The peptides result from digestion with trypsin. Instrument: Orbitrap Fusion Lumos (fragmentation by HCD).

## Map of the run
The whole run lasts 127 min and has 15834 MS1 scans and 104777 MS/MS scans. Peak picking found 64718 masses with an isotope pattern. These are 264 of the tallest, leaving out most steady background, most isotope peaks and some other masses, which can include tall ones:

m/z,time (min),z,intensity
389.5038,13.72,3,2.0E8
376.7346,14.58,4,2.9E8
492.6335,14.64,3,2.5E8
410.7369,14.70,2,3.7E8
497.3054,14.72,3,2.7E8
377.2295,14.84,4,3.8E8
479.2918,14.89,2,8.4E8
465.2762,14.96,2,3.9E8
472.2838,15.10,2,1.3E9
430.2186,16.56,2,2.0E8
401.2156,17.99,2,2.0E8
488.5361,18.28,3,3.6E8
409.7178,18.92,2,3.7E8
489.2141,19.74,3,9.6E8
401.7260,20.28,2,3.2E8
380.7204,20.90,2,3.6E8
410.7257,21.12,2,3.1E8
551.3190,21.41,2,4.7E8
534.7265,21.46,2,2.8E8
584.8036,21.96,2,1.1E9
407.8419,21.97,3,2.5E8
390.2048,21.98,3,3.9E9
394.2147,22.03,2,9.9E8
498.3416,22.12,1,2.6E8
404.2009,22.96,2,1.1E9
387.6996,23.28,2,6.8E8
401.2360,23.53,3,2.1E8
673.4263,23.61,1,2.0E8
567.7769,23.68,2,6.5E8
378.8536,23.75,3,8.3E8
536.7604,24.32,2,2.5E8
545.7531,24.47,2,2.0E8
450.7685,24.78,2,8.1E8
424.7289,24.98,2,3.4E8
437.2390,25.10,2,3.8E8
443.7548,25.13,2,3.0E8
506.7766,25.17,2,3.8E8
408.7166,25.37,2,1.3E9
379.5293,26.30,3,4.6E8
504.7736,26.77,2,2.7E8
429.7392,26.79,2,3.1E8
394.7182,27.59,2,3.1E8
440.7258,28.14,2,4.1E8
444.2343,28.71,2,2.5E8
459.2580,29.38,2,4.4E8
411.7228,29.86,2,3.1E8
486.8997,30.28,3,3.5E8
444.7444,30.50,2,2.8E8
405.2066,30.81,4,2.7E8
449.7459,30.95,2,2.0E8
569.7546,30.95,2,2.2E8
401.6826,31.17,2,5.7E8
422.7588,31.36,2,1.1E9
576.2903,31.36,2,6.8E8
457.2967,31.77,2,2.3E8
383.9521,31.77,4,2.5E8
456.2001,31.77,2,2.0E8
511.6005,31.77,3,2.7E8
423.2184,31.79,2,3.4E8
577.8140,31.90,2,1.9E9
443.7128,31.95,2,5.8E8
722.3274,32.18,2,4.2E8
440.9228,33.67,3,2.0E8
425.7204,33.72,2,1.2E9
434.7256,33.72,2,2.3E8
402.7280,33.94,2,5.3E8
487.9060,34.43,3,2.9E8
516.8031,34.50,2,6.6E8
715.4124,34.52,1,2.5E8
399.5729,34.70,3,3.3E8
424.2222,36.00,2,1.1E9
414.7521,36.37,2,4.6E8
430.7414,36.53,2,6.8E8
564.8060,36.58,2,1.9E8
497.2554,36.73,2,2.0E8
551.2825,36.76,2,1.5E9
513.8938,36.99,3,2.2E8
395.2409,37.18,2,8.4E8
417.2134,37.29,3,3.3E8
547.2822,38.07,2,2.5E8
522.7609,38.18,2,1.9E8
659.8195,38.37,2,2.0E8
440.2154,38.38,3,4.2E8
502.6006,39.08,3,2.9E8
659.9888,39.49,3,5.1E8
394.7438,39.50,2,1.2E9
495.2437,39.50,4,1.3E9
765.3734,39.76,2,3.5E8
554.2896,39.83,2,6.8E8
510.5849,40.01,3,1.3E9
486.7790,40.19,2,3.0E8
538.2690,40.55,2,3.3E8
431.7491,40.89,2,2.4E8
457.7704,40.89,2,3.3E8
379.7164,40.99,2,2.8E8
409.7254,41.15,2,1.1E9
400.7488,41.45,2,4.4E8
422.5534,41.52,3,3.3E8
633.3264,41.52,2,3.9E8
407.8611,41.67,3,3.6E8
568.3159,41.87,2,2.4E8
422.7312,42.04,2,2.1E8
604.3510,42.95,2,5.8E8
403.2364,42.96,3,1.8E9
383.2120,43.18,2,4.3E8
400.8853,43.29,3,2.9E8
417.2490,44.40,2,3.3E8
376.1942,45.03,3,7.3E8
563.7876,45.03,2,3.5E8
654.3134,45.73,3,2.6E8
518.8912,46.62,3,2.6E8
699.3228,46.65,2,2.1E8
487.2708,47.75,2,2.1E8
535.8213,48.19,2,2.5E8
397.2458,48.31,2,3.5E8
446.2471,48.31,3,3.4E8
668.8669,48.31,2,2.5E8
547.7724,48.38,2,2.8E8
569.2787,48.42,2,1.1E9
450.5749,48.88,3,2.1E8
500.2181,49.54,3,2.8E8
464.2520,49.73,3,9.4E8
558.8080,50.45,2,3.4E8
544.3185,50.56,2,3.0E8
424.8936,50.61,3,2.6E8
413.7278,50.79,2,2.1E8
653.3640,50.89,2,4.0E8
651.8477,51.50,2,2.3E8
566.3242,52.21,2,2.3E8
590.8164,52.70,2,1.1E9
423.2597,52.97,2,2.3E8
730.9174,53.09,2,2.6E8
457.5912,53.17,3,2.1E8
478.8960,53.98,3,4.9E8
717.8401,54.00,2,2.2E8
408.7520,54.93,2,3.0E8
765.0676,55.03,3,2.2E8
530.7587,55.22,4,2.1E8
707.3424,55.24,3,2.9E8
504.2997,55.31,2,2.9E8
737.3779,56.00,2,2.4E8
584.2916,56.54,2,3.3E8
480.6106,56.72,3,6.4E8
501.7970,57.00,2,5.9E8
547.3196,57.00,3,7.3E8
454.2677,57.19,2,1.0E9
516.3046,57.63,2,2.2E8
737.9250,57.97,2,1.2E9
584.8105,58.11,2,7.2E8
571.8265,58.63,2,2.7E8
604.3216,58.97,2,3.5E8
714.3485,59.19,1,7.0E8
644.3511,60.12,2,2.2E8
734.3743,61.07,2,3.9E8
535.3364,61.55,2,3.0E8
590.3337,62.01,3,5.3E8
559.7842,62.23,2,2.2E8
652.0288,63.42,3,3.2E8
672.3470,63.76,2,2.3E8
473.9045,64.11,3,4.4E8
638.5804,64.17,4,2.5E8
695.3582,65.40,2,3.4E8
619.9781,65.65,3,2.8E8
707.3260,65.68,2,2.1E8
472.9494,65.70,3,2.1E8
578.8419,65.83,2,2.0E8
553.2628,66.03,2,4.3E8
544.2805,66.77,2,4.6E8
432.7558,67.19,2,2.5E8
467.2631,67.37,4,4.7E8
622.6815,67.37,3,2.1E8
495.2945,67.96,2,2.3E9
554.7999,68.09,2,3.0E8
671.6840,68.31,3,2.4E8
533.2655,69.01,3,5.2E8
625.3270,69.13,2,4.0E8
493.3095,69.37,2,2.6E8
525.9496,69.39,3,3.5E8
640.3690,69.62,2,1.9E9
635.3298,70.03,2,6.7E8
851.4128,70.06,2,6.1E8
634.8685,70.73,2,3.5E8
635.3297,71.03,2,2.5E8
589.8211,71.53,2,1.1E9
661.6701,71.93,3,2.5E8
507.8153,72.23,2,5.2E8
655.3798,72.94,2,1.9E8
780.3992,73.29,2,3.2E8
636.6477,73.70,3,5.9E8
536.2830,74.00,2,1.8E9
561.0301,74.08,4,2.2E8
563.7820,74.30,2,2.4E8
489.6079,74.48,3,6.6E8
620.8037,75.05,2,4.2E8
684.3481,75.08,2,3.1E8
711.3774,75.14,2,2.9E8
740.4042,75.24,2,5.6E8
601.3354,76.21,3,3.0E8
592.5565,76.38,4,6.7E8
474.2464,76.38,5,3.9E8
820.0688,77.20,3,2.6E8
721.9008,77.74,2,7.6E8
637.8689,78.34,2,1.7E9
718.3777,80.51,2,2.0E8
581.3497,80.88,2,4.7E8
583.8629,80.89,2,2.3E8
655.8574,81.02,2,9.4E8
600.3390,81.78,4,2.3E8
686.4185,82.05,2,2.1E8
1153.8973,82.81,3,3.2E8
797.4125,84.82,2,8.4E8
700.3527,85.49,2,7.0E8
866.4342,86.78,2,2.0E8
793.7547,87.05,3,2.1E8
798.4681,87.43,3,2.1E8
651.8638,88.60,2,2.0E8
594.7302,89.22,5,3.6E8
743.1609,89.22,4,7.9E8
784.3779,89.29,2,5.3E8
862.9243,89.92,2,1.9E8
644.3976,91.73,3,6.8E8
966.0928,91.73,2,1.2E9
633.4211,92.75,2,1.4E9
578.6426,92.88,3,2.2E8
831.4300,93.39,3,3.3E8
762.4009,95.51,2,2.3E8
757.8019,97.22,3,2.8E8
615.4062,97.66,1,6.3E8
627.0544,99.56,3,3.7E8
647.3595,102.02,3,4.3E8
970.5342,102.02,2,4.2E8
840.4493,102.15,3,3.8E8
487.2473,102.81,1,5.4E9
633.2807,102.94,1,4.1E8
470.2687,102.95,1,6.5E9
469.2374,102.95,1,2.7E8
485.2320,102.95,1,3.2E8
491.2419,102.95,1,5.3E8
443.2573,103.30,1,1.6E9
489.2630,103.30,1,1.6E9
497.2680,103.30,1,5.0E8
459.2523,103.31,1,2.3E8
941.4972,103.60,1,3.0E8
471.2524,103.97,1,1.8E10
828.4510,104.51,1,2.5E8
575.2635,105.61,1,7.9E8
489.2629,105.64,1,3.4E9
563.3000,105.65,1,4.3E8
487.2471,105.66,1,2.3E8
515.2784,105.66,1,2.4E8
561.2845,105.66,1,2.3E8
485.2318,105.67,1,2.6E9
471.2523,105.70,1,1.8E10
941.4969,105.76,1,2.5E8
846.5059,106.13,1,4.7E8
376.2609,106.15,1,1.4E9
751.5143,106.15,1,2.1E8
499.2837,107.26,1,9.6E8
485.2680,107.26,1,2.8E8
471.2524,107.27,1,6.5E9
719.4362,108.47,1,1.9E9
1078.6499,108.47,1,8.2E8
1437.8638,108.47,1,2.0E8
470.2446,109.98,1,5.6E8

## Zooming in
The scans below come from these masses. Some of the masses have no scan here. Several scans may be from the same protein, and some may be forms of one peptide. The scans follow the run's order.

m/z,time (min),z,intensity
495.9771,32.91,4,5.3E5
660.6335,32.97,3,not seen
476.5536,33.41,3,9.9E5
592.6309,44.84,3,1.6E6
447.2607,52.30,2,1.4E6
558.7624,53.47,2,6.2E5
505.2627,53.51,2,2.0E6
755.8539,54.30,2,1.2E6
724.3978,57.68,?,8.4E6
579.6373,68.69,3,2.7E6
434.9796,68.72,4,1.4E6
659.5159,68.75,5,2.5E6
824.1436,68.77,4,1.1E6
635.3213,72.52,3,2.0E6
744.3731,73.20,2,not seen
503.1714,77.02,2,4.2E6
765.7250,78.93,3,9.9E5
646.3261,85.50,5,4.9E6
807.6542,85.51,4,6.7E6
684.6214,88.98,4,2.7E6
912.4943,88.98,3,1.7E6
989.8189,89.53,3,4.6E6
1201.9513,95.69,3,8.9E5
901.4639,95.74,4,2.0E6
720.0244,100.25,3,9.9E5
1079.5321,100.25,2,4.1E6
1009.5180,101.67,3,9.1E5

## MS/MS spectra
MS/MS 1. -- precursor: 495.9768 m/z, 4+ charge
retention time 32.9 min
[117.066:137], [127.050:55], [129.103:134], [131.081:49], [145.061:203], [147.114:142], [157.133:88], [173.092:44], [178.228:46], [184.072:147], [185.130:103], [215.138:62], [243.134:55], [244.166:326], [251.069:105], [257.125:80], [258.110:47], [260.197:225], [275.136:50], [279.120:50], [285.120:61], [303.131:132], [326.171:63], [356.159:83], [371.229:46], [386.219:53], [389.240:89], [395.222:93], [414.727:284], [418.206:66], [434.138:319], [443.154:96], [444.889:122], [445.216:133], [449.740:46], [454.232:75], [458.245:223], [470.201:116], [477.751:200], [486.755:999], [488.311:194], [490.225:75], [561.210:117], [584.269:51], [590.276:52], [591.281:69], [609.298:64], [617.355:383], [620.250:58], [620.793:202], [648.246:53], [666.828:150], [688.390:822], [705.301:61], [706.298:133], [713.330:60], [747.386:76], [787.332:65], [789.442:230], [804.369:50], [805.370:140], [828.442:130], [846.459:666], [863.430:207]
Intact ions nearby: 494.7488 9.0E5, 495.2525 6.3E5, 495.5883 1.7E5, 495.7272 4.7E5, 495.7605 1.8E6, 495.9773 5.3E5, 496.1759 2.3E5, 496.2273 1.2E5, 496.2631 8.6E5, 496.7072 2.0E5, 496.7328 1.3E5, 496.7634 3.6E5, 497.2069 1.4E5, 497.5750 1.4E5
What each peak is: none made
Peptide candidates: not identified

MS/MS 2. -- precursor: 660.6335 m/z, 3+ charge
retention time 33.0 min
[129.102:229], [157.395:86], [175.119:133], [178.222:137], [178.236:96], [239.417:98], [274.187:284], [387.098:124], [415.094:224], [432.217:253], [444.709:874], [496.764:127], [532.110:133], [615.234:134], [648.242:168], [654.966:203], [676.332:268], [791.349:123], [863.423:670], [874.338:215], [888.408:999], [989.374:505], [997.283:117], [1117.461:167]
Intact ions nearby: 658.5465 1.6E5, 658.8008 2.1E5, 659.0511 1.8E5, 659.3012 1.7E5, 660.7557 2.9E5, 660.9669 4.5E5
What each peak is: 175.119 = y1 +R | 863.423 = y7 | 432.217 = y7(2+) | 648.242 = b5 | 874.338 = b7 +PE | 989.374 = b8 +D | 1117.461 = b9 +K
Peptide candidates:
#1 REDC(cam)SPEDKPYIDEAR (fairly high, 90%)

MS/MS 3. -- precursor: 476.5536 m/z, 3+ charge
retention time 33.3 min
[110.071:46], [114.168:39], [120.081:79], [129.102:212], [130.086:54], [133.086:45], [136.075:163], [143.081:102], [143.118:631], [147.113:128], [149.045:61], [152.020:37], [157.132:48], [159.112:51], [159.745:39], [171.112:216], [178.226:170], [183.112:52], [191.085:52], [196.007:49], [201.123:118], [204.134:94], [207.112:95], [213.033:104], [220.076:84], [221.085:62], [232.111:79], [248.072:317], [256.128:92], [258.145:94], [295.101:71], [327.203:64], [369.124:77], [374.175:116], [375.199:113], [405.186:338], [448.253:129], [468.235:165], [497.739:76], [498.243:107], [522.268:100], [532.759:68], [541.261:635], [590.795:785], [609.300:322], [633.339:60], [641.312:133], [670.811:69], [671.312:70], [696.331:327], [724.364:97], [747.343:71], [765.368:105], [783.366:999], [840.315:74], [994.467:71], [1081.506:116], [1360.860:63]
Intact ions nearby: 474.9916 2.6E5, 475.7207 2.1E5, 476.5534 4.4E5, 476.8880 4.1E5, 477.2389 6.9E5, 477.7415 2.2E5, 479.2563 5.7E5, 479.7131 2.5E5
What each peak is: 147.113 = y1 +K | 204.134 = y2 +G | 994.467 = y8 | 497.739 = y8(2+) | 1081.506 = y9 +S | 541.261 = y9(2+) | 590.795 = y10(2+) +V | 670.811 = y11(2+) +C(cam) | 248.072 = b2 +SC(cam) | 129.102 = y1-18 | 130.086 = y1-17 | 220.076 = a2 | 120.081 = immonium F | 671.312 = y11(2+)+i
Peptide candidates:
#1 SC(cam)VSTERFPC(cam)GK (high, 99%)
Probable second peptide in the scan: GLSSSFGNGK (2+, m/z 477.24): 171.112 = b2 | 258.145 = b3 | 375.199 = y4 | 522.268 = y5 | 609.300 = y6 | 696.331 = y7 | 783.366 = y8

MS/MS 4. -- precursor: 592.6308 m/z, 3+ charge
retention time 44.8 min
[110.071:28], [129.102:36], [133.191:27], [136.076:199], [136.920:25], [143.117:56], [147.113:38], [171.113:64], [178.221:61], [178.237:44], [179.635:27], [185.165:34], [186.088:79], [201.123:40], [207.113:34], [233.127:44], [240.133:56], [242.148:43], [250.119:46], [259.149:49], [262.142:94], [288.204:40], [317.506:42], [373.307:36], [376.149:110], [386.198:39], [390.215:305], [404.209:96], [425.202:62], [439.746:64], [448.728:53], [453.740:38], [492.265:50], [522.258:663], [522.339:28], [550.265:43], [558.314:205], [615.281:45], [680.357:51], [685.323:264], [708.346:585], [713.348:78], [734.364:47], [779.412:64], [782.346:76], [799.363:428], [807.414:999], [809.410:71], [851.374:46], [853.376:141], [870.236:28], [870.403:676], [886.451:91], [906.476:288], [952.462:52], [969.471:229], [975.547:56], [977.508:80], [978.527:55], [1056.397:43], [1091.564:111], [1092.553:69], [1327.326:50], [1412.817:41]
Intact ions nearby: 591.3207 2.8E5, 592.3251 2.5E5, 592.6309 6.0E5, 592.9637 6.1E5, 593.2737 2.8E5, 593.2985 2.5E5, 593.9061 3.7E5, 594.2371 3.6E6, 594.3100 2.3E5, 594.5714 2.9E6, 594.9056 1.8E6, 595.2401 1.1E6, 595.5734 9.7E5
What each peak is: 147.113 = y1 +K | 262.142 = y2 +D | 425.202 = y3 +Y | 522.258 = y4 +P | 685.323 = y5 +Y | 799.363 = y6 +N | 870.403 = y7 +A | 969.471 = y8 +V | 809.410 = y15(2+) | 386.198 = b4 | 708.346 = b8 | 807.414 = b9 +V | 404.209 = b9(2+) | 906.476 = b10 +V | 453.740 = b10(2+) | 977.508 = b11 +A | 1091.564 = b12 +N | 129.102 = y1-18 | 782.346 = y6-17 | 853.376 = y7-17 | 143.117 = internal-AV-28 | 171.113 = internal-AV | 186.088 = internal-AN | 376.149 = internal-PYD | 110.071 = immonium H | 136.076 = immonium Y
Peptide candidates:
#1 SANLHGGAVVANYPYDK (high, 99%)

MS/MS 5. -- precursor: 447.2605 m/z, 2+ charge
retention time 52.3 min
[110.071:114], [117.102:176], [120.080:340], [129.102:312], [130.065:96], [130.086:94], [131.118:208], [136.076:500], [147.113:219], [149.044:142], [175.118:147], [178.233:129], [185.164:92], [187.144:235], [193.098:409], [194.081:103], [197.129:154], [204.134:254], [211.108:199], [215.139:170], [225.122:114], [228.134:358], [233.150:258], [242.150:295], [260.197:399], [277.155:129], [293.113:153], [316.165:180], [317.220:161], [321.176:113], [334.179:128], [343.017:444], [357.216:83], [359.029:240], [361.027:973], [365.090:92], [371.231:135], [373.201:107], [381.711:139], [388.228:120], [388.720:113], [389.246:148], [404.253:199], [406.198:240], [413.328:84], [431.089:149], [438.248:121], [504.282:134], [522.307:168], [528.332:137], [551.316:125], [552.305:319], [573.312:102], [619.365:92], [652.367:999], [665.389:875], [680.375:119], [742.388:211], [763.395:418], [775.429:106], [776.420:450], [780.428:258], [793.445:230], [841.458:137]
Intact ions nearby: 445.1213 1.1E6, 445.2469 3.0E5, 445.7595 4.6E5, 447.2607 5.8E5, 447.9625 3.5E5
What each peak is: 147.113 = y1 +K | 204.134 = y2 +G | 317.220 = y3 +L | 404.253 = y4 +S | 551.316 = y5 +F | 652.367 = y6 +T | 780.428 = y7 +Q | 242.150 = b2 +LQ | 129.102 = y1-18 | 130.086 = y1-17 | 763.395 = y7-17 | 381.711 = y7-18(2+) | 225.122 = b2-17 | 438.248 = prec-18(2+) | 120.080 = immonium F
Peptide candidates:
#1 LQTFSLGK (high, 99%)

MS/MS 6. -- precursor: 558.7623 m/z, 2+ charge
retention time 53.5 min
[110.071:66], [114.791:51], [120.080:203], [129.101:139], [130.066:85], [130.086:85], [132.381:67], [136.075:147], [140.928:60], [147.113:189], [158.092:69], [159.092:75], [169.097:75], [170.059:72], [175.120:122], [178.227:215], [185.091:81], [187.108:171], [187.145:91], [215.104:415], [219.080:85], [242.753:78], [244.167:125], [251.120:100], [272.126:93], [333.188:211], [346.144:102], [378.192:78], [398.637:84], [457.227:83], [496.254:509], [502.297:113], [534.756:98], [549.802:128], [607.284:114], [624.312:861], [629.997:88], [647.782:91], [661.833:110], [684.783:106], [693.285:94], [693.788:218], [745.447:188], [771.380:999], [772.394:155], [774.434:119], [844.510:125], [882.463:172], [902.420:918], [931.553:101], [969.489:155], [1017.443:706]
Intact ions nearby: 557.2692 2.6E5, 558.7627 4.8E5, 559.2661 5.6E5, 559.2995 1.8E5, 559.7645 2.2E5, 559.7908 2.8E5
What each peak is: 175.120 = y1 +R | 333.188 = y3 +SA | 496.254 = y4 +Y | 624.312 = y5 +Q | 771.380 = y6 +F | 902.420 = y7 +M | 1017.443 = y8 +D | 215.104 = b2 +VD | 346.144 = b3 +M | 158.092 = y1-17 | 607.284 = y5-17 | 187.108 = a2 | 120.080 = immonium F | 136.075 = immonium Y
Peptide candidates:
#1 VDMFQYSAR (high, 99%)

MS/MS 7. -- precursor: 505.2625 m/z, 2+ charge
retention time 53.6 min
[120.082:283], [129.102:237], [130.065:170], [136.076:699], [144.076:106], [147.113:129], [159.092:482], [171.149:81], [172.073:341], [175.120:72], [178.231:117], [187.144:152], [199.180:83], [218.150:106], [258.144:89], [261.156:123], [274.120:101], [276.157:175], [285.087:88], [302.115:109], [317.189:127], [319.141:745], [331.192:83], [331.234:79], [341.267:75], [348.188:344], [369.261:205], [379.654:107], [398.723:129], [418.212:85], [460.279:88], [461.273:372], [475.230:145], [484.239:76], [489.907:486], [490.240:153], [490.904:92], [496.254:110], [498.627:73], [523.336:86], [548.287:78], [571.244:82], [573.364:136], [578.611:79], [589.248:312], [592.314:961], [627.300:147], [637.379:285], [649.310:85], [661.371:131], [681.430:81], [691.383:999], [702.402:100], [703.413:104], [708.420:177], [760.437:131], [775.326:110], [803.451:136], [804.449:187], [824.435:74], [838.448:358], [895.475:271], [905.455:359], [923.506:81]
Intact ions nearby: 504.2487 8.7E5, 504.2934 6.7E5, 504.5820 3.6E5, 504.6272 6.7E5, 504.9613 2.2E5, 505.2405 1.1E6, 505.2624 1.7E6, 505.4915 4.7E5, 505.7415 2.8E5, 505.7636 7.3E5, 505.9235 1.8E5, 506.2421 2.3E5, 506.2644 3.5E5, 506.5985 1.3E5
What each peak is: 147.113 = y1 +K | 261.156 = y2 +N | 348.188 = y3 +S | 461.273 = y4 +L | 592.314 = y5 +M | 691.383 = y6 +V | 838.448 = y7 +F | 895.475 = y8 +G | 172.073 = b2 +NG | 319.141 = b3 +F | 418.212 = b4 +V | 129.102 = y1-18 | 302.115 = b3-17 | 144.076 = a2 | 496.254 = prec-18(2+) | 120.082 = immonium F
Peptide candidates:
#1 NGFVMLSNK (high, 99%)

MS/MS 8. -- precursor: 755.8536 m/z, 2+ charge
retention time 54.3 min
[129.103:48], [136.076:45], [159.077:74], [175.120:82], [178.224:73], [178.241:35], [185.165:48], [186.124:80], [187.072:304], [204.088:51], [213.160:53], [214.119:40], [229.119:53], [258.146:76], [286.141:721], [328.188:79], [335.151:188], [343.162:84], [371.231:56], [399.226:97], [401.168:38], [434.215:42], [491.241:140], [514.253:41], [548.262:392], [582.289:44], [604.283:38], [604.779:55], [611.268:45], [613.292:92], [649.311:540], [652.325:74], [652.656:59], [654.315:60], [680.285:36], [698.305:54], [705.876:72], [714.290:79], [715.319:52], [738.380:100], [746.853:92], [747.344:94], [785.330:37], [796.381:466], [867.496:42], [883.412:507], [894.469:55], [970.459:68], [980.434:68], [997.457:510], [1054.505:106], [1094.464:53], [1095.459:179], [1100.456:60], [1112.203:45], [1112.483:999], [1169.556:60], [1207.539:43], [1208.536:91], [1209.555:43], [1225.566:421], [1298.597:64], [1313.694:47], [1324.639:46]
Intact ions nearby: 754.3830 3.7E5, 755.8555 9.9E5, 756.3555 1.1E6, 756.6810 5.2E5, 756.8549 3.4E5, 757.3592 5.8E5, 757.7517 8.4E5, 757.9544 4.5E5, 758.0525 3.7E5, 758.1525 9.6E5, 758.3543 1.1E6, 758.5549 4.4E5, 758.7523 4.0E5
What each peak is: 175.120 = y1 +R | 335.151 = y2 +C(cam) | 434.215 = y3 +V | 491.241 = y4 +G | 548.262 = y5 +G | 649.311 = y6 +T | 796.381 = y7 +F | 883.412 = y8 +S | 997.457 = y9 +N | 1112.483 = y10 +D | 1225.566 = y11 +L | 613.292 = y11(2+) | 1324.639 = y12 +V | 187.072 = b2 +GE | 286.141 = b3 +V | 399.226 = b4 +L | 514.253 = b5 +D | 980.434 = y9-17 | 1094.464 = y10-18 | 1095.459 = y10-17 | 1208.536 = y11-17 | 604.283 = y11-18(2+) | 604.779 = y11-17(2+) | 611.268 = b6-17 | 698.305 = b7-17 | 159.077 = a2 | 258.146 = a3 | 371.231 = a4 | 746.853 = prec-18(2+) | 747.344 = prec-17(2+) | 185.165 = internal-VL-28 | 213.160 = internal-VL | 214.119 = internal-GGV | 229.119 = internal-EV | 328.188 = internal-VLD | 343.162 = internal-LDN
Peptide candidates:
#1 GEVLDNSFTGGVC(cam)R (high, 99%)

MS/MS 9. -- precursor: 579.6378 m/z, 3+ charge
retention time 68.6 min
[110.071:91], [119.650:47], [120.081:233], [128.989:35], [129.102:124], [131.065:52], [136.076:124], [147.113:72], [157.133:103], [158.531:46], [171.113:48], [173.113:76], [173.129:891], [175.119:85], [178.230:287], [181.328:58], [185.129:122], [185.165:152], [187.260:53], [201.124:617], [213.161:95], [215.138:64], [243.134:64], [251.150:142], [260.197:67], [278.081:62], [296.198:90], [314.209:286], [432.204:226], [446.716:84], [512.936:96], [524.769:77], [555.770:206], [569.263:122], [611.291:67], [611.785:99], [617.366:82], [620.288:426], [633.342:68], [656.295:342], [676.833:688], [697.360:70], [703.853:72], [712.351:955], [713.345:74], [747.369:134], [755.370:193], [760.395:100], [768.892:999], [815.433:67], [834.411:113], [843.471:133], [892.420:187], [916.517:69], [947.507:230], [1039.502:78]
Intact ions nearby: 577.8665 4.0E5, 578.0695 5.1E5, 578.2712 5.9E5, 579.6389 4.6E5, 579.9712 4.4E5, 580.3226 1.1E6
What each peak is: 175.119 = y1 +R | 432.204 = y3 +PC(cam) | 569.263 = y4 +H | 656.295 = y5 +S | 755.370 = y6 +V | 892.420 = y7 +H | 446.716 = y7(2+) | 1039.502 = y8 +F | 555.770 = y9(2+) +A | 620.288 = y10(2+) +E | 676.833 = y11(2+) +L | 712.351 = y12(2+) +A | 768.892 = y13(2+) +L | 201.124 = b2 +SL | 314.209 = b3 +L | 611.291 = y10-18(2+) | 296.198 = b3-18 | 173.129 = a2 | 157.133 = internal-LA-28 | 185.129 = internal-LA | 215.138 = internal-LE-28 | 243.134 = internal-LE | 110.071 = immonium H | 120.081 = immonium F
Peptide candidates:
#1 SLLALEAFHVSHPC(cam)R (high, 99%)

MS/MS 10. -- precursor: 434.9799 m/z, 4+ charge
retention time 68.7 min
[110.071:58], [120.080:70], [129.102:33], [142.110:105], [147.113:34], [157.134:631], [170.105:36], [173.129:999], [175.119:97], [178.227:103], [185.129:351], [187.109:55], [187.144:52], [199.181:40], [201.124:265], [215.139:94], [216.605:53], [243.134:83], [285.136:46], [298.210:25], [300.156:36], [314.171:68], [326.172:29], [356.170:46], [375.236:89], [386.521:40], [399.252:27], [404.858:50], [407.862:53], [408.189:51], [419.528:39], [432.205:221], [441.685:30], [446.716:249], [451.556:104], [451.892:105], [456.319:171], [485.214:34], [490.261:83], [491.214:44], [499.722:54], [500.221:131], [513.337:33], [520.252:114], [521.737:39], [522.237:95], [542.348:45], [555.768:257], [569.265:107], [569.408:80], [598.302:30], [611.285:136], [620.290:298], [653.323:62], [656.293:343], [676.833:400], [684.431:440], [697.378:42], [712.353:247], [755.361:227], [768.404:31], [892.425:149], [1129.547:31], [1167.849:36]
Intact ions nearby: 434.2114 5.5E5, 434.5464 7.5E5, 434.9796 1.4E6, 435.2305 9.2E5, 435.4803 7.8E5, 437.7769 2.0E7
Same neutral mass as scan 9, at another charge and at about the same time. Shared peaks include scan 9's y5, y6, y7, y7(2+), y9(2+), y10(2+), y11(2+) and y12(2+).
What each peak is: 175.119 = y1 +R | 432.205 = y3 +PC(cam) | 216.605 = y3(2+) | 569.265 = y4 +H | 285.136 = y4(2+) | 656.293 = y5 +S | 755.361 = y6 +V | 892.425 = y7 +H | 446.716 = y7(2+) | 520.252 = y8(2+) +F | 555.768 = y9(2+) +A | 620.290 = y10(2+) +E | 676.833 = y11(2+) +L | 451.556 = y11(3+) | 712.353 = y12(2+) +A | 201.124 = b2 +SL | 611.285 = y10-18(2+) | 173.129 = a2 | 187.109 = internal-VS | 215.139 = internal-LE-28 | 243.134 = internal-LE | 314.171 = internal-ALE | 356.170 = internal-AFH | 485.214 = internal-EAFH | 110.071 = immonium H | 120.080 = immonium F | 451.892 = y11(3+)+i
Peptide candidates:
#1 SLLALEAFHVSHPC(cam)R (high, 99%)
Probable second peptide in the scan: ALDIPLVK (2+, m/z 434.78): 147.113 = y1 | 185.129 = b2 | 300.156 = b3 | 456.319 = y4 | 569.408 = y5 | 684.431 = y6

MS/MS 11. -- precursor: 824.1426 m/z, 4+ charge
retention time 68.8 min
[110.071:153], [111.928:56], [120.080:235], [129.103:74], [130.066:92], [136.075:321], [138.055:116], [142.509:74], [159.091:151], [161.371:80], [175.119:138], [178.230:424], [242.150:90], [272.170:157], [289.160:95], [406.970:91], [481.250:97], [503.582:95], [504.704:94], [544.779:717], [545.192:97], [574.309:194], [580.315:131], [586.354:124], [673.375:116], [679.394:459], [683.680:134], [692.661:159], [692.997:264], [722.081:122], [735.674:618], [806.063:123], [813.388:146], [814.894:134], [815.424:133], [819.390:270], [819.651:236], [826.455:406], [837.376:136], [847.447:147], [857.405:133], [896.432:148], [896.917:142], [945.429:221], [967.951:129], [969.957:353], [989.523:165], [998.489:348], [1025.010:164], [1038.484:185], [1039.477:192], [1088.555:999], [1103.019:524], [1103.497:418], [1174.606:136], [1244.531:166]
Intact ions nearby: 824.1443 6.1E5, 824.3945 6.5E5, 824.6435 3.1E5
What each peak is: 175.119 = y1 +R | 289.160 = y3 +GG | 574.309 = y5 +WV | 673.375 = y6 +V | 847.447 = y8 +SS | 1088.555 = y11 +PGS | 544.779 = y11(2+) | 1025.010 = y19(2+) | 683.680 = y19(3+) | 857.405 = y24(3+) | 1244.531 = b12 | 896.432 = b17(2+) | 969.957 = b18(2+) +F | 1038.484 = b19(2+) +H | 692.661 = b19(3+) | 1103.019 = b20(2+) +E | 735.674 = b20(3+) | 819.390 = prec-18(4+) | 110.071 = immonium H | 120.080 = immonium F | 159.091 = immonium W | 692.997 = b19(3+)+i
Peptide candidates:
#1 AGQDHVDFGSTEPHTVLFHEPGSSSVWVGGR selected as M+1 (fairly high, 90%)

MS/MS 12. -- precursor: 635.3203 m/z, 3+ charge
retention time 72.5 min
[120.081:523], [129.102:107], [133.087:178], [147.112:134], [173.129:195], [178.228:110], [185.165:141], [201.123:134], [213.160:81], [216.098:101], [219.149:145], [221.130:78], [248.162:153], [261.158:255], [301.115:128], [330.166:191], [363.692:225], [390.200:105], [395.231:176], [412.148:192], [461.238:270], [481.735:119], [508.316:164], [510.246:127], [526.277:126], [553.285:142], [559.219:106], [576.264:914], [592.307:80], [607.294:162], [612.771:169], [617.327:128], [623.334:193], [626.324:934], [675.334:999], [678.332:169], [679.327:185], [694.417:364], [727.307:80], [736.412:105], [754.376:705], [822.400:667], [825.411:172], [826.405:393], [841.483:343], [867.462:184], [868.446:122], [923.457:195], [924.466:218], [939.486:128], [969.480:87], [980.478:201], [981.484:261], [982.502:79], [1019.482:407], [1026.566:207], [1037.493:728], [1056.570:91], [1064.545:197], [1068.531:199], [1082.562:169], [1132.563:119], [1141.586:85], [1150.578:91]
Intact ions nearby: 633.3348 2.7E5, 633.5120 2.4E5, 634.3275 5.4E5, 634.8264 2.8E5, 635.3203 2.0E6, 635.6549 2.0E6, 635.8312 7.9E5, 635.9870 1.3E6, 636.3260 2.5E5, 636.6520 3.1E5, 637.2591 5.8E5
What each peak is: 147.112 = y1 +K | 261.158 = y3 +GG | 390.200 = y4 +E | 461.238 = y5 +A | 576.264 = y6 +D | 675.334 = y7 +V | 822.400 = y8 +F | 923.457 = y9 +T | 980.478 = y10 +G | 1037.493 = y11 +G | 1150.578 = y12 +I | 607.294 = b5 | 754.376 = b6 +F | 867.462 = b7 +I | 924.466 = b8 +G | 981.484 = b9 +G | 1082.562 = b10 +T | 129.102 = y1-18 | 481.735 = y10-18(2+) | 1019.482 = y11-18 | 510.246 = y11-18(2+) | 1132.563 = y12-18 | 1064.545 = b10-18 | 216.098 = internal-GGT | 526.277 = internal-HQLF | 623.334 = internal-PHQLF | 120.081 = immonium F
Peptide candidates:
#1 MPHQLFIGGTFVDAEGGK (high, 99%)

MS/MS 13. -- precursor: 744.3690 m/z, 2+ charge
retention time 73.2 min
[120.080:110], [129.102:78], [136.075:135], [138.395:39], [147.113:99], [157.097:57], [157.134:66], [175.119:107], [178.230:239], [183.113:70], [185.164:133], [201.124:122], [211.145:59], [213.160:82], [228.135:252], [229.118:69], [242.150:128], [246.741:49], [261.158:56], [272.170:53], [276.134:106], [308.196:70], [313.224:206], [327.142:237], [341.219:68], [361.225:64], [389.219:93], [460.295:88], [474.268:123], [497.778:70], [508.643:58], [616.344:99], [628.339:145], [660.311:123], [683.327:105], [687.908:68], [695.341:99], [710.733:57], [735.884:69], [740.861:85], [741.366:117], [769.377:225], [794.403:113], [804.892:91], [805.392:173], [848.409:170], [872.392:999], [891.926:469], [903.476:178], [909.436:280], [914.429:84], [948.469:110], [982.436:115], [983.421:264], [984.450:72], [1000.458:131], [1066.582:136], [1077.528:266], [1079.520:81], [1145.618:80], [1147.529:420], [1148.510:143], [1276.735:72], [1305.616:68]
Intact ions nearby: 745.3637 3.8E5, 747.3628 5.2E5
What each peak is: 327.142 = y3 +HGN | 660.311 = y6 +SFV | 872.392 = y8 +PD | 1000.458 = y9 +Q | 1147.529 = y10 +F | 157.097 = b2 +VG | 228.135 = b3 +A | 341.219 = b4 +L | 616.344 = b6 +FQ | 982.436 = y9-18 | 983.421 = y9-17 | 129.102 = a2 | 313.224 = a4 | 242.150 = internal-GAL | 389.219 = internal-LFQ | 120.080 = immonium F
Peptide candidates:
#1 VGALFQPDSFVHGN (high, 99%)

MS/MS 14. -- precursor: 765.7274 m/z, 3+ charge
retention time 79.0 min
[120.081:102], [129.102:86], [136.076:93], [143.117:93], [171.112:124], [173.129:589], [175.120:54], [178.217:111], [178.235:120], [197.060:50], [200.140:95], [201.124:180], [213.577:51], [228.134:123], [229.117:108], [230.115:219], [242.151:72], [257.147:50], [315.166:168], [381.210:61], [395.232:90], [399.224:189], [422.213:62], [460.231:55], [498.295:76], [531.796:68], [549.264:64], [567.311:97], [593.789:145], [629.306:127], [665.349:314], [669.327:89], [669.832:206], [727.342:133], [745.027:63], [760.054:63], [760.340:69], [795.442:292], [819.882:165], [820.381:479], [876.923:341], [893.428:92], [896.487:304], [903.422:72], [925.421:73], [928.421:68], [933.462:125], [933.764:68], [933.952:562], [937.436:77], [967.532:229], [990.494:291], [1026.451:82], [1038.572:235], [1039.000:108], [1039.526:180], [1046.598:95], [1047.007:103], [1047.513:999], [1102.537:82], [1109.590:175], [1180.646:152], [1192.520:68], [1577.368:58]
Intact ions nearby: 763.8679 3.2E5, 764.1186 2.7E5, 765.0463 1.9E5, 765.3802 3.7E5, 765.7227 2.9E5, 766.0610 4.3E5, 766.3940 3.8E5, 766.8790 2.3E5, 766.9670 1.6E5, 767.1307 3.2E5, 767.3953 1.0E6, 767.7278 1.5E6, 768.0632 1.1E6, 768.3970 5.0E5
What each peak is: 395.232 = y3 +TFK | 795.442 = y7 | 896.487 = y8 +T | 967.532 = y9 +A | 1038.572 = y10 +A | 1109.590 = y11 +A | 1180.646 = y12 +A | 171.112 = b2 +AV | 399.224 = b4 +VE | 498.295 = b5 +V | 129.102 = y1-18 | 381.210 = b4-18 | 143.117 = a2 | 760.054 = prec-17(3+) | 230.115 = internal-ATG | 315.166 = internal-AAAT | 120.081 = immonium F
Peptide candidates:
#1 AVVEVDESGTQAAAATGMVITFK (fairly high, 90%)

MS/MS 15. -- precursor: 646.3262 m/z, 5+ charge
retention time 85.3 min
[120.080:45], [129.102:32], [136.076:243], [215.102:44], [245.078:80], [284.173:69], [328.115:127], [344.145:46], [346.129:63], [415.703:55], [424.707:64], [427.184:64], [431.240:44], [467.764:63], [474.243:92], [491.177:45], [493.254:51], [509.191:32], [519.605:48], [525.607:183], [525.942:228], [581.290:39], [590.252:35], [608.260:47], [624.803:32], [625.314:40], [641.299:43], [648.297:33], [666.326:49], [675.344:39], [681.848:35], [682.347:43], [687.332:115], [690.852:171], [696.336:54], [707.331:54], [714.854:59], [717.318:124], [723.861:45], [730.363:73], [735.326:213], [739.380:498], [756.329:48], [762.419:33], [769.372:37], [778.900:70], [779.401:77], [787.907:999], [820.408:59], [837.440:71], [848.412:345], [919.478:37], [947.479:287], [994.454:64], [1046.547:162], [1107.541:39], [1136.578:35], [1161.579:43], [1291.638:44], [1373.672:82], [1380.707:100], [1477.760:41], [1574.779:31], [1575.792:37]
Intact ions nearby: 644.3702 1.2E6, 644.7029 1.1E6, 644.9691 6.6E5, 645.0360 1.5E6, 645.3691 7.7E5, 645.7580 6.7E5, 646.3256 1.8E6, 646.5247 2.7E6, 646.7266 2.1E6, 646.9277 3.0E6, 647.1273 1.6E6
What each peak is: 284.173 = y2 +HK | 431.240 = y3 +F | 467.764 = y7(2+) | 1136.578 = y9 +SD | 1380.707 = y11 +PF | 690.852 = y11(2+) | 1477.760 = y12 +P | 739.380 = y12(2+) | 493.254 = y12(3+) | 787.907 = y13(2+) +P | 525.607 = y13(3+) | 837.440 = y14(2+) +V | 648.297 = b5 | 735.326 = b6 +S | 848.412 = b7 +L | 424.707 = b7(2+) | 947.479 = b8 +V | 474.243 = b8(2+) | 1046.547 = b9 +V | 1161.579 = b10 +D | 581.290 = b10(2+) | 696.336 = b12(2+) +ET | 129.102 = y1-18 | 681.848 = y11-18(2+) | 682.347 = y11-17(2+) | 778.900 = y13-18(2+) | 717.318 = b6-18 | 415.703 = b7-18(2+) | 687.332 = b12-18(2+) | 707.331 = a6 | 919.478 = a8 | 215.102 = internal-VD | 245.078 = internal-DE | 344.145 = internal-VDE | 509.191 = internal-DETY | 641.299 = internal-PPPFSD | 120.080 = immonium F | 136.076 = immonium Y | 525.942 = y13(3+)+i | 779.401 = y13-18(2+)+i
Peptide candidates:
#1 RPC(cam)FSSLVVDETYVPPPFSDDKFIFHK (high, 99%)

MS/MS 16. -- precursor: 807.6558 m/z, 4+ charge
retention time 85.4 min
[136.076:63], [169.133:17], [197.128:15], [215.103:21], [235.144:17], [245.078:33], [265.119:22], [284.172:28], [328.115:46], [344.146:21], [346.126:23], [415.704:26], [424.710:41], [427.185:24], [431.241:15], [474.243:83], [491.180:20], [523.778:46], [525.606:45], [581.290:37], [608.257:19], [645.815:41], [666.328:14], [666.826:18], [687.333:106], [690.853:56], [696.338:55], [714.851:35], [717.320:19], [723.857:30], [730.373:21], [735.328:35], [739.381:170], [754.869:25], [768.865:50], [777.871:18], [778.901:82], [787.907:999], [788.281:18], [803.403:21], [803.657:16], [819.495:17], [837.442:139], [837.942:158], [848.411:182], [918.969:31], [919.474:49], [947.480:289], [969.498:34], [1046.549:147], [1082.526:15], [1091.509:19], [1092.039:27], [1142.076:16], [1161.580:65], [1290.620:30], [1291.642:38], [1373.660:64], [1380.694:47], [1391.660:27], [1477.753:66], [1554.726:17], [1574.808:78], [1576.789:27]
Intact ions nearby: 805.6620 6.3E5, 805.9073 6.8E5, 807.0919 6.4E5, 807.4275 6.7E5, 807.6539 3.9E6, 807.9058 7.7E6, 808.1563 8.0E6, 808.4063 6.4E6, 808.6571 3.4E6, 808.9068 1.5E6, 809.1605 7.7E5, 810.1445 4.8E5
Same neutral mass as scan 15, in a different charge state and at about the same time. The peaks in common include that scan's y3, y11, y11(2+), y12, y12(2+), y13(2+), y13(3+) and y14(2+).
What each peak is: 284.172 = y2 +HK | 431.241 = y3 +F | 819.495 = y6 +KFI | 1380.694 = y11 | 690.853 = y11(2+) | 1477.753 = y12 +P | 739.381 = y12(2+) | 1574.808 = y13 +P | 787.907 = y13(2+) | 525.606 = y13(3+) | 837.442 = y14(2+) +V | 918.969 = y15(2+) +Y | 969.498 = y16(2+) +T | 735.328 = b6 | 848.411 = b7 +L | 424.710 = b7(2+) | 947.480 = b8 +V | 474.243 = b8(2+) | 1046.549 = b9 +V | 523.778 = b9(2+) | 1161.580 = b10 +D | 581.290 = b10(2+) | 1290.620 = b11 +E | 645.815 = b11(2+) | 1391.660 = b12 +T | 696.338 = b12(2+) | 1554.726 = b13 +Y | 777.871 = b13(2+) | 730.373 = y12-18(2+) | 778.901 = y13-18(2+) | 1082.526 = y18-18(2+) | 717.320 = b6-18 | 415.704 = b7-18(2+) | 1373.660 = b12-18 | 687.333 = b12-18(2+) | 768.865 = b13-18(2+) | 803.403 = prec-17(4+) | 169.133 = internal-VP-28 | 197.128 = internal-VP | 215.103 = internal-VD | 245.078 = internal-DE | 265.119 = internal-TY | 328.115 = internal-DET-18 | 344.146 = internal-VDE | 346.126 = internal-DET | 136.076 = immonium Y | 803.657 = prec-17(4+)+i | 837.942 = y14(2+)+i | 919.474 = y15(2+)+i
Peptide candidates:
#1 RPC(cam)FSSLVVDETYVPPPFSDDKFIFHK (high, 99%)

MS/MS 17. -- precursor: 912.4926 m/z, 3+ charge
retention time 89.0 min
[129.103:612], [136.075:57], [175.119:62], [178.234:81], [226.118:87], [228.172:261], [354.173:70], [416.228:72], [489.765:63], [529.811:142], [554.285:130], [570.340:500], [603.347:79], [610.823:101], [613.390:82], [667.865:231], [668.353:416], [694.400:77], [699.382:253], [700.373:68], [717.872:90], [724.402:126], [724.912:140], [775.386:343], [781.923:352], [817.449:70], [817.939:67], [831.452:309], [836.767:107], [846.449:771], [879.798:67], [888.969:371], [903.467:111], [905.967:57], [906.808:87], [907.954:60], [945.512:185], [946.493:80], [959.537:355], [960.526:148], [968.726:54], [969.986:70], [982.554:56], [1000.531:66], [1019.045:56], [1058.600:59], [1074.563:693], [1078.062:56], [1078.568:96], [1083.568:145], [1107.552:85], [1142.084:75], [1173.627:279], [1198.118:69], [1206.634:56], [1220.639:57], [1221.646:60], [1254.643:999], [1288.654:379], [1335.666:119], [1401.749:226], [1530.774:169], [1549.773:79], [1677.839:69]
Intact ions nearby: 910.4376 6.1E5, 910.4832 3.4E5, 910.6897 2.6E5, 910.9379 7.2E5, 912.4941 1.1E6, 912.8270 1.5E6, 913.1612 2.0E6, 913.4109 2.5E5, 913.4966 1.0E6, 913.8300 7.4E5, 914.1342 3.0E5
What each peak is: 175.119 = y1 +R | 570.340 = y5 | 699.382 = y6 +E | 846.449 = y7 +F | 959.537 = y8 +I | 1074.563 = y9 +D | 1173.627 = y10 +V | 1288.654 = y11 +D | 1401.749 = y12 +I | 1530.774 = y13 +E | 1677.839 = y14 +F | 907.954 = y15(2+) +H | 1078.062 = y18(2+) +LVQ | 1142.084 = y19(2+) +Q | 1254.643 = y21(2+) +PQ | 836.767 = y21(3+) | 228.172 = b2 +VK | 1058.600 = b9 | 529.811 = b9(2+) | 603.347 = b10(2+) +F | 667.865 = b11(2+) +E | 724.402 = b12(2+) +I | 781.923 = b13(2+) +D | 831.452 = b14(2+) +V | 888.969 = b15(2+) +D | 945.512 = b16(2+) +I | 1019.045 = b17(2+) +F | 1083.568 = b18(2+) +E | 906.808 = prec-17(3+) | 226.118 = internal-PQ | 1078.568 = y18(2+)+i
Peptide candidates:
#1 VKPQQLVQHFEIDVDIFEPQGIR (high, 99%)

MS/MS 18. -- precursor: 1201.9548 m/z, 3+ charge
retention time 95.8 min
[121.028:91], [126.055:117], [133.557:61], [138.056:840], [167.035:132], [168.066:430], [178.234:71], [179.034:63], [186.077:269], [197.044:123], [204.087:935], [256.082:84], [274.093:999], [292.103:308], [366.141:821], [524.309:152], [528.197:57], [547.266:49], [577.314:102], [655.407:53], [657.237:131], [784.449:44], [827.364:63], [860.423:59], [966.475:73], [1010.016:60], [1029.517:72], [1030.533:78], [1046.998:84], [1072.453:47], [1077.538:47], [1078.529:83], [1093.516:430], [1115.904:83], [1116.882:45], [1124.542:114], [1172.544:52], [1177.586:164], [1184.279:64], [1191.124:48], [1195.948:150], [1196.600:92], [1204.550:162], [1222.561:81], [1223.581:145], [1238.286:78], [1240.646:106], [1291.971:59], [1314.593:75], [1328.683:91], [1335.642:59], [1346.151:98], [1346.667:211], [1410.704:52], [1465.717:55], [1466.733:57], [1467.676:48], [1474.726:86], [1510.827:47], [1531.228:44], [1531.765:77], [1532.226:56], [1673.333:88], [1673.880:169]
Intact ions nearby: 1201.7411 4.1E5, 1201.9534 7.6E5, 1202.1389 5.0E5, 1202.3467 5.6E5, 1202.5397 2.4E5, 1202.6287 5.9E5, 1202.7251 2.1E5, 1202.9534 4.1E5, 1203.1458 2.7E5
What each peak is: 966.475 = y7 | 1124.542 = y9 +SA | 1465.717 = y12 +NQV | 1046.998 = y18(2+) | 1346.151 = y24(2+) | 1474.726 = y26(2+) +EK | 655.407 = b6 | 784.449 = b7 +E | 524.309 = b5-18 | 1195.948 = prec-17(3+) | 1466.733 = y12+i
Peptide candidates:
#1 DVLTIIEKPTGSKQPAGC(cam)LENQVSAFLEEIC(cam)R selected as M+1 (medium, 65%)
#2 DVLTIIEKPTGSKQ(deam)PAGC(cam)LENQVSAFLEEIC(cam)R (very low, 25%)
The 1 Da shift has two readings: isotope or deamidation.

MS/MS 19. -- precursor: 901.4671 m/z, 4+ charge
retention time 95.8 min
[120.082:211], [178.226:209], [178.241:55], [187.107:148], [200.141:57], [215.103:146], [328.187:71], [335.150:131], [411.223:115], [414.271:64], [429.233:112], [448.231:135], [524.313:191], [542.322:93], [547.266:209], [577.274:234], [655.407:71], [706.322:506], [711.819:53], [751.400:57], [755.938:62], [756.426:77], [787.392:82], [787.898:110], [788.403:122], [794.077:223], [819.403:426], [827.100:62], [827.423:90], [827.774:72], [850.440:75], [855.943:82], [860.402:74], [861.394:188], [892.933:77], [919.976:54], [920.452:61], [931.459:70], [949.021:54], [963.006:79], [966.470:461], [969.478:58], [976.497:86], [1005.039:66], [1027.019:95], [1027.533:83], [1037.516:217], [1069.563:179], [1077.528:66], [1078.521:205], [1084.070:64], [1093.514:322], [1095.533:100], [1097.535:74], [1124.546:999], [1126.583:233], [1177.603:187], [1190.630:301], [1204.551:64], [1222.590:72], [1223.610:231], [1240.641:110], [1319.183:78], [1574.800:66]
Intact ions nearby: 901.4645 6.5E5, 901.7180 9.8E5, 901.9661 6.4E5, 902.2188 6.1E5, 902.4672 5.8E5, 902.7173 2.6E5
What each peak is: 335.150 = y2 +C(cam)R | 448.231 = y3 +I | 577.274 = y4 +E | 706.322 = y5 +E | 819.403 = y6 +L | 966.470 = y7 +F | 1037.516 = y8 +A | 1124.546 = y9 +S | 1223.610 = y10 +V | 215.103 = b2 +DV | 328.187 = b3 +L | 429.233 = b4 +T | 542.322 = b5 +I | 655.407 = b6 +I | 755.938 = b14(2+) | 1005.039 = b19(2+) | 1069.563 = b20(2+) +E | 1126.583 = b21(2+) +N | 751.400 = b21(3+) | 1190.630 = b22(2+) +Q | 794.077 = b22(3+) | 827.100 = b23(3+) +V | 1319.183 = b25(2+) +SA | 411.223 = b4-18 | 524.313 = b5-18 | 187.107 = a2 | 120.082 = immonium F
Peptide candidates:
#1 DVLTIIEKPTGSKQPAGC(cam)LENQVSAFLEEIC(cam)R (high, 99%)

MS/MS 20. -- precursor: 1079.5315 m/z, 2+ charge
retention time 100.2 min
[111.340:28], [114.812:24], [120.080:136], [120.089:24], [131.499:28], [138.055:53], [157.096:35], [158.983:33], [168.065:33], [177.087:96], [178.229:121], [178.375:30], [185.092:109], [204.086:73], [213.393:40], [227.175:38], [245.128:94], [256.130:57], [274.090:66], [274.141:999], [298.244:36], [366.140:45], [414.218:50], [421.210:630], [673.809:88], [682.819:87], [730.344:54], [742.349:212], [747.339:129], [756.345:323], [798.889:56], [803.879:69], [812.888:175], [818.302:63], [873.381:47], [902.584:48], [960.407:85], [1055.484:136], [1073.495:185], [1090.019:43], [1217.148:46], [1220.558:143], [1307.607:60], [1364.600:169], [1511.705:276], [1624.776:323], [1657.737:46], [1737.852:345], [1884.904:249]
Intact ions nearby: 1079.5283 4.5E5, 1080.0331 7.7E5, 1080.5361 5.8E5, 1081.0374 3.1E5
What each peak is: 177.087 = y2 +SA | 274.141 = y3 +P | 421.210 = y4 +F | 414.218 = b3 +IYH | 873.381 = b8 | 960.407 = b9 +S | 1073.495 = b10 +I | 1220.558 = b11 +F | 1307.607 = b12 +S | 1364.600 = b13 +G | 682.819 = b13(2+) | 1511.705 = b14 +F | 756.345 = b14(2+) | 1624.776 = b15 +L | 812.888 = b15(2+) | 1737.852 = b16 +I | 1884.904 = b17 +F | 256.130 = y3-18 | 1055.484 = b10-18 | 673.809 = b13-18(2+) | 747.339 = b14-18(2+) | 803.879 = b15-18(2+) | 157.096 = internal-PS-28 | 185.092 = internal-PS | 227.175 = internal-LI | 245.128 = internal-FP | 120.080 = immonium F
Peptide candidates:
#1 IYHGSEADSIFSGFLIFPSA (high, 99%)

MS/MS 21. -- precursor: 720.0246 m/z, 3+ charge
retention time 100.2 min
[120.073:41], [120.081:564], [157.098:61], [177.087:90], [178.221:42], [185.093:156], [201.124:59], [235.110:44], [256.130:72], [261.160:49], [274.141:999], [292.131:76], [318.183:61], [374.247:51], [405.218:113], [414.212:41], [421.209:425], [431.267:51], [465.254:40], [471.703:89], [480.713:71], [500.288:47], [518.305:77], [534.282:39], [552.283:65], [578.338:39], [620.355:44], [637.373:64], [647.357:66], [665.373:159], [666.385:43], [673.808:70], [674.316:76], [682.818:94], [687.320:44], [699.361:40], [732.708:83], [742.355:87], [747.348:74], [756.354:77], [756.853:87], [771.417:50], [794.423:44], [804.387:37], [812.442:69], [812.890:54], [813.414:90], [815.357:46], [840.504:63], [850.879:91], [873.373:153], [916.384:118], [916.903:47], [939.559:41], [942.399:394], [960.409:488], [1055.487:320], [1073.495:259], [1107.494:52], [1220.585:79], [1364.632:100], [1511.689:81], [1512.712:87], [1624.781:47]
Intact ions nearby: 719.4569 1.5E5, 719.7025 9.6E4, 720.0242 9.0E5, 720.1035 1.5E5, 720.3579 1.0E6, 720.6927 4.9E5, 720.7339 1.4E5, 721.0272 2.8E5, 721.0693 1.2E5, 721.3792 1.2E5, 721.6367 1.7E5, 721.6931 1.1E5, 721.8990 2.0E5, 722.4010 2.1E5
The same neutral mass as scan 20, in a different charge state and at about the same time. Recurring here: that scan's b13(2+), b14, b14(2+), b15, b15(2+), y2, y3 and y4.
What each peak is: 177.087 = y2 +SA | 274.141 = y3 +P | 421.209 = y4 +F | 534.282 = y5 +I | 414.212 = b3 +IYH | 687.320 = b6 +GSE | 873.373 = b8 +AD | 960.409 = b9 +S | 480.713 = b9(2+) | 1073.495 = b10 +I | 1364.632 = b13 +FSG | 682.818 = b13(2+) | 1511.689 = b14 +F | 756.354 = b14(2+) | 1624.781 = b15 +L | 812.890 = b15(2+) | 256.130 = y3-18 | 942.399 = b9-18 | 471.703 = b9-18(2+) | 1055.487 = b10-18 | 673.808 = b13-18(2+) | 747.348 = b14-18(2+) | 157.098 = internal-PS-28 | 185.093 = internal-PS | 201.124 = internal-SI | 235.110 = internal-FS | 261.160 = internal-IF | 292.131 = internal-FSG | 318.183 = internal-GFL | 374.247 = internal-FLI | 405.218 = internal-IFSG | 431.267 = internal-GFLI | 120.081 = immonium F | 674.316 = b13-18(2+)+i | 756.853 = b14(2+)+i
Peptide candidates:
#1 IYHGSEADSIFSGFLIFPSA (high, 99%)

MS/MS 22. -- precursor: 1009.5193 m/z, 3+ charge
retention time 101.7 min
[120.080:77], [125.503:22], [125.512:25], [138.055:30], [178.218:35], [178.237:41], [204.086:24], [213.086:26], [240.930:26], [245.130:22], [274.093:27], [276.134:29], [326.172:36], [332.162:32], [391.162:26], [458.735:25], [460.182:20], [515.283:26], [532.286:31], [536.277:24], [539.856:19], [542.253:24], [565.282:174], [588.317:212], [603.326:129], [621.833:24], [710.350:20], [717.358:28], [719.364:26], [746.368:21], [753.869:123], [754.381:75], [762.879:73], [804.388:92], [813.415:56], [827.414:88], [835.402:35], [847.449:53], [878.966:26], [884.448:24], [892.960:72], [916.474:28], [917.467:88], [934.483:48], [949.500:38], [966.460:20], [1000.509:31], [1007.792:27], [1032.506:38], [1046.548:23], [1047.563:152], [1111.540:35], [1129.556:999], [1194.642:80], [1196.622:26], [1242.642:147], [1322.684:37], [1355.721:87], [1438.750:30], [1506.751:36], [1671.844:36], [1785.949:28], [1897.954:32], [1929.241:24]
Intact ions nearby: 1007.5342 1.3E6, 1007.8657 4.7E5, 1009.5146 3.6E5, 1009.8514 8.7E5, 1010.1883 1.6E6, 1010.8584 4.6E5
What each peak is: 588.317 = y5 | 717.358 = y6 +E | 804.388 = y7 +S | 917.467 = y8 +I | 1032.506 = y9 +D | 1129.556 = y10 +P | 565.282 = y10(2+) | 1242.642 = y11 +I | 621.833 = y11(2+) | 1355.721 = y12 +L | 532.286 = b4 | 603.326 = b5 +A | 847.449 = b7 +PF | 934.483 = b8 +S | 1047.563 = b9 +I | 1194.642 = b10 +F | 1322.684 = b11 +Q | 719.364 = b12(2+) +D | 762.879 = b13(2+) +S | 1671.844 = b14 +F | 892.960 = b15(2+) +L | 949.500 = b16(2+) +I | 1111.540 = y10-18 | 916.474 = b8-18 | 458.735 = b8-18(2+) | 515.283 = b9-18(2+) | 710.350 = b12-18(2+) | 1506.751 = b13-18 | 753.869 = b13-18(2+) | 827.414 = b14-18(2+) | 884.448 = b15-17(2+) | 1046.548 = b18-18(2+) | 213.086 = internal-PD | 245.130 = internal-PF | 276.134 = internal-FQ | 326.172 = internal-IPD | 332.162 = internal-PFS | 391.162 = internal-FQD | 120.080 = immonium F
Peptide candidates:
#1 REVFAPFSIFQDSFLIPDISEPGTWK (high, 99%)

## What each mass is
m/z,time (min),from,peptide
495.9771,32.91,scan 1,unknown
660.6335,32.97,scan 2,REDC(cam)SPEDKPYIDEAR
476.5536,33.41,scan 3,SC(cam)VSTERFPC(cam)GK
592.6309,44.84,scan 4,SANLHGGAVVANYPYDK
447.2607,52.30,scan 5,LQTFSLGK
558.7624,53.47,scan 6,VDMFQYSAR
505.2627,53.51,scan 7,NGFVMLSNK
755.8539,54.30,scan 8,GEVLDNSFTGGVC(cam)R
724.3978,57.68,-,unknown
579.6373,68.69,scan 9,SLLALEAFHVSHPC(cam)R
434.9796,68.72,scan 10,SLLALEAFHVSHPC(cam)R
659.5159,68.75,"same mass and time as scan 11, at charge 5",AGQDHVDFGSTEPHTVLFHEPGSSSVWVGGR selected as M+1
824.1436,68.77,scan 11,AGQDHVDFGSTEPHTVLFHEPGSSSVWVGGR selected as M+1
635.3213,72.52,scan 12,MPHQLFIGGTFVDAEGGK
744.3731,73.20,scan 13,VGALFQPDSFVHGN
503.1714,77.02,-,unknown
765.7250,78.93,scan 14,AVVEVDESGTQAAAATGMVITFK
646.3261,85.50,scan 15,RPC(cam)FSSLVVDETYVPPPFSDDKFIFHK
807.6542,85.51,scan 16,RPC(cam)FSSLVVDETYVPPPFSDDKFIFHK
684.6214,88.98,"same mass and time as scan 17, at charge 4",VKPQQLVQHFEIDVDIFEPQGIR
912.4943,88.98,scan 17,VKPQQLVQHFEIDVDIFEPQGIR
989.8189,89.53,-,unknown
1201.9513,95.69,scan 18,DVLTIIEKPTGSKQPAGC(cam)LENQVSAFLEEIC(cam)R selected as M+1 (uncertain)
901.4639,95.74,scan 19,DVLTIIEKPTGSKQPAGC(cam)LENQVSAFLEEIC(cam)R
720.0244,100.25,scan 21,IYHGSEADSIFSGFLIFPSA
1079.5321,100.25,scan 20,IYHGSEADSIFSGFLIFPSA
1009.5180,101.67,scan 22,REVFAPFSIFQDSFLIPDISEPGTWK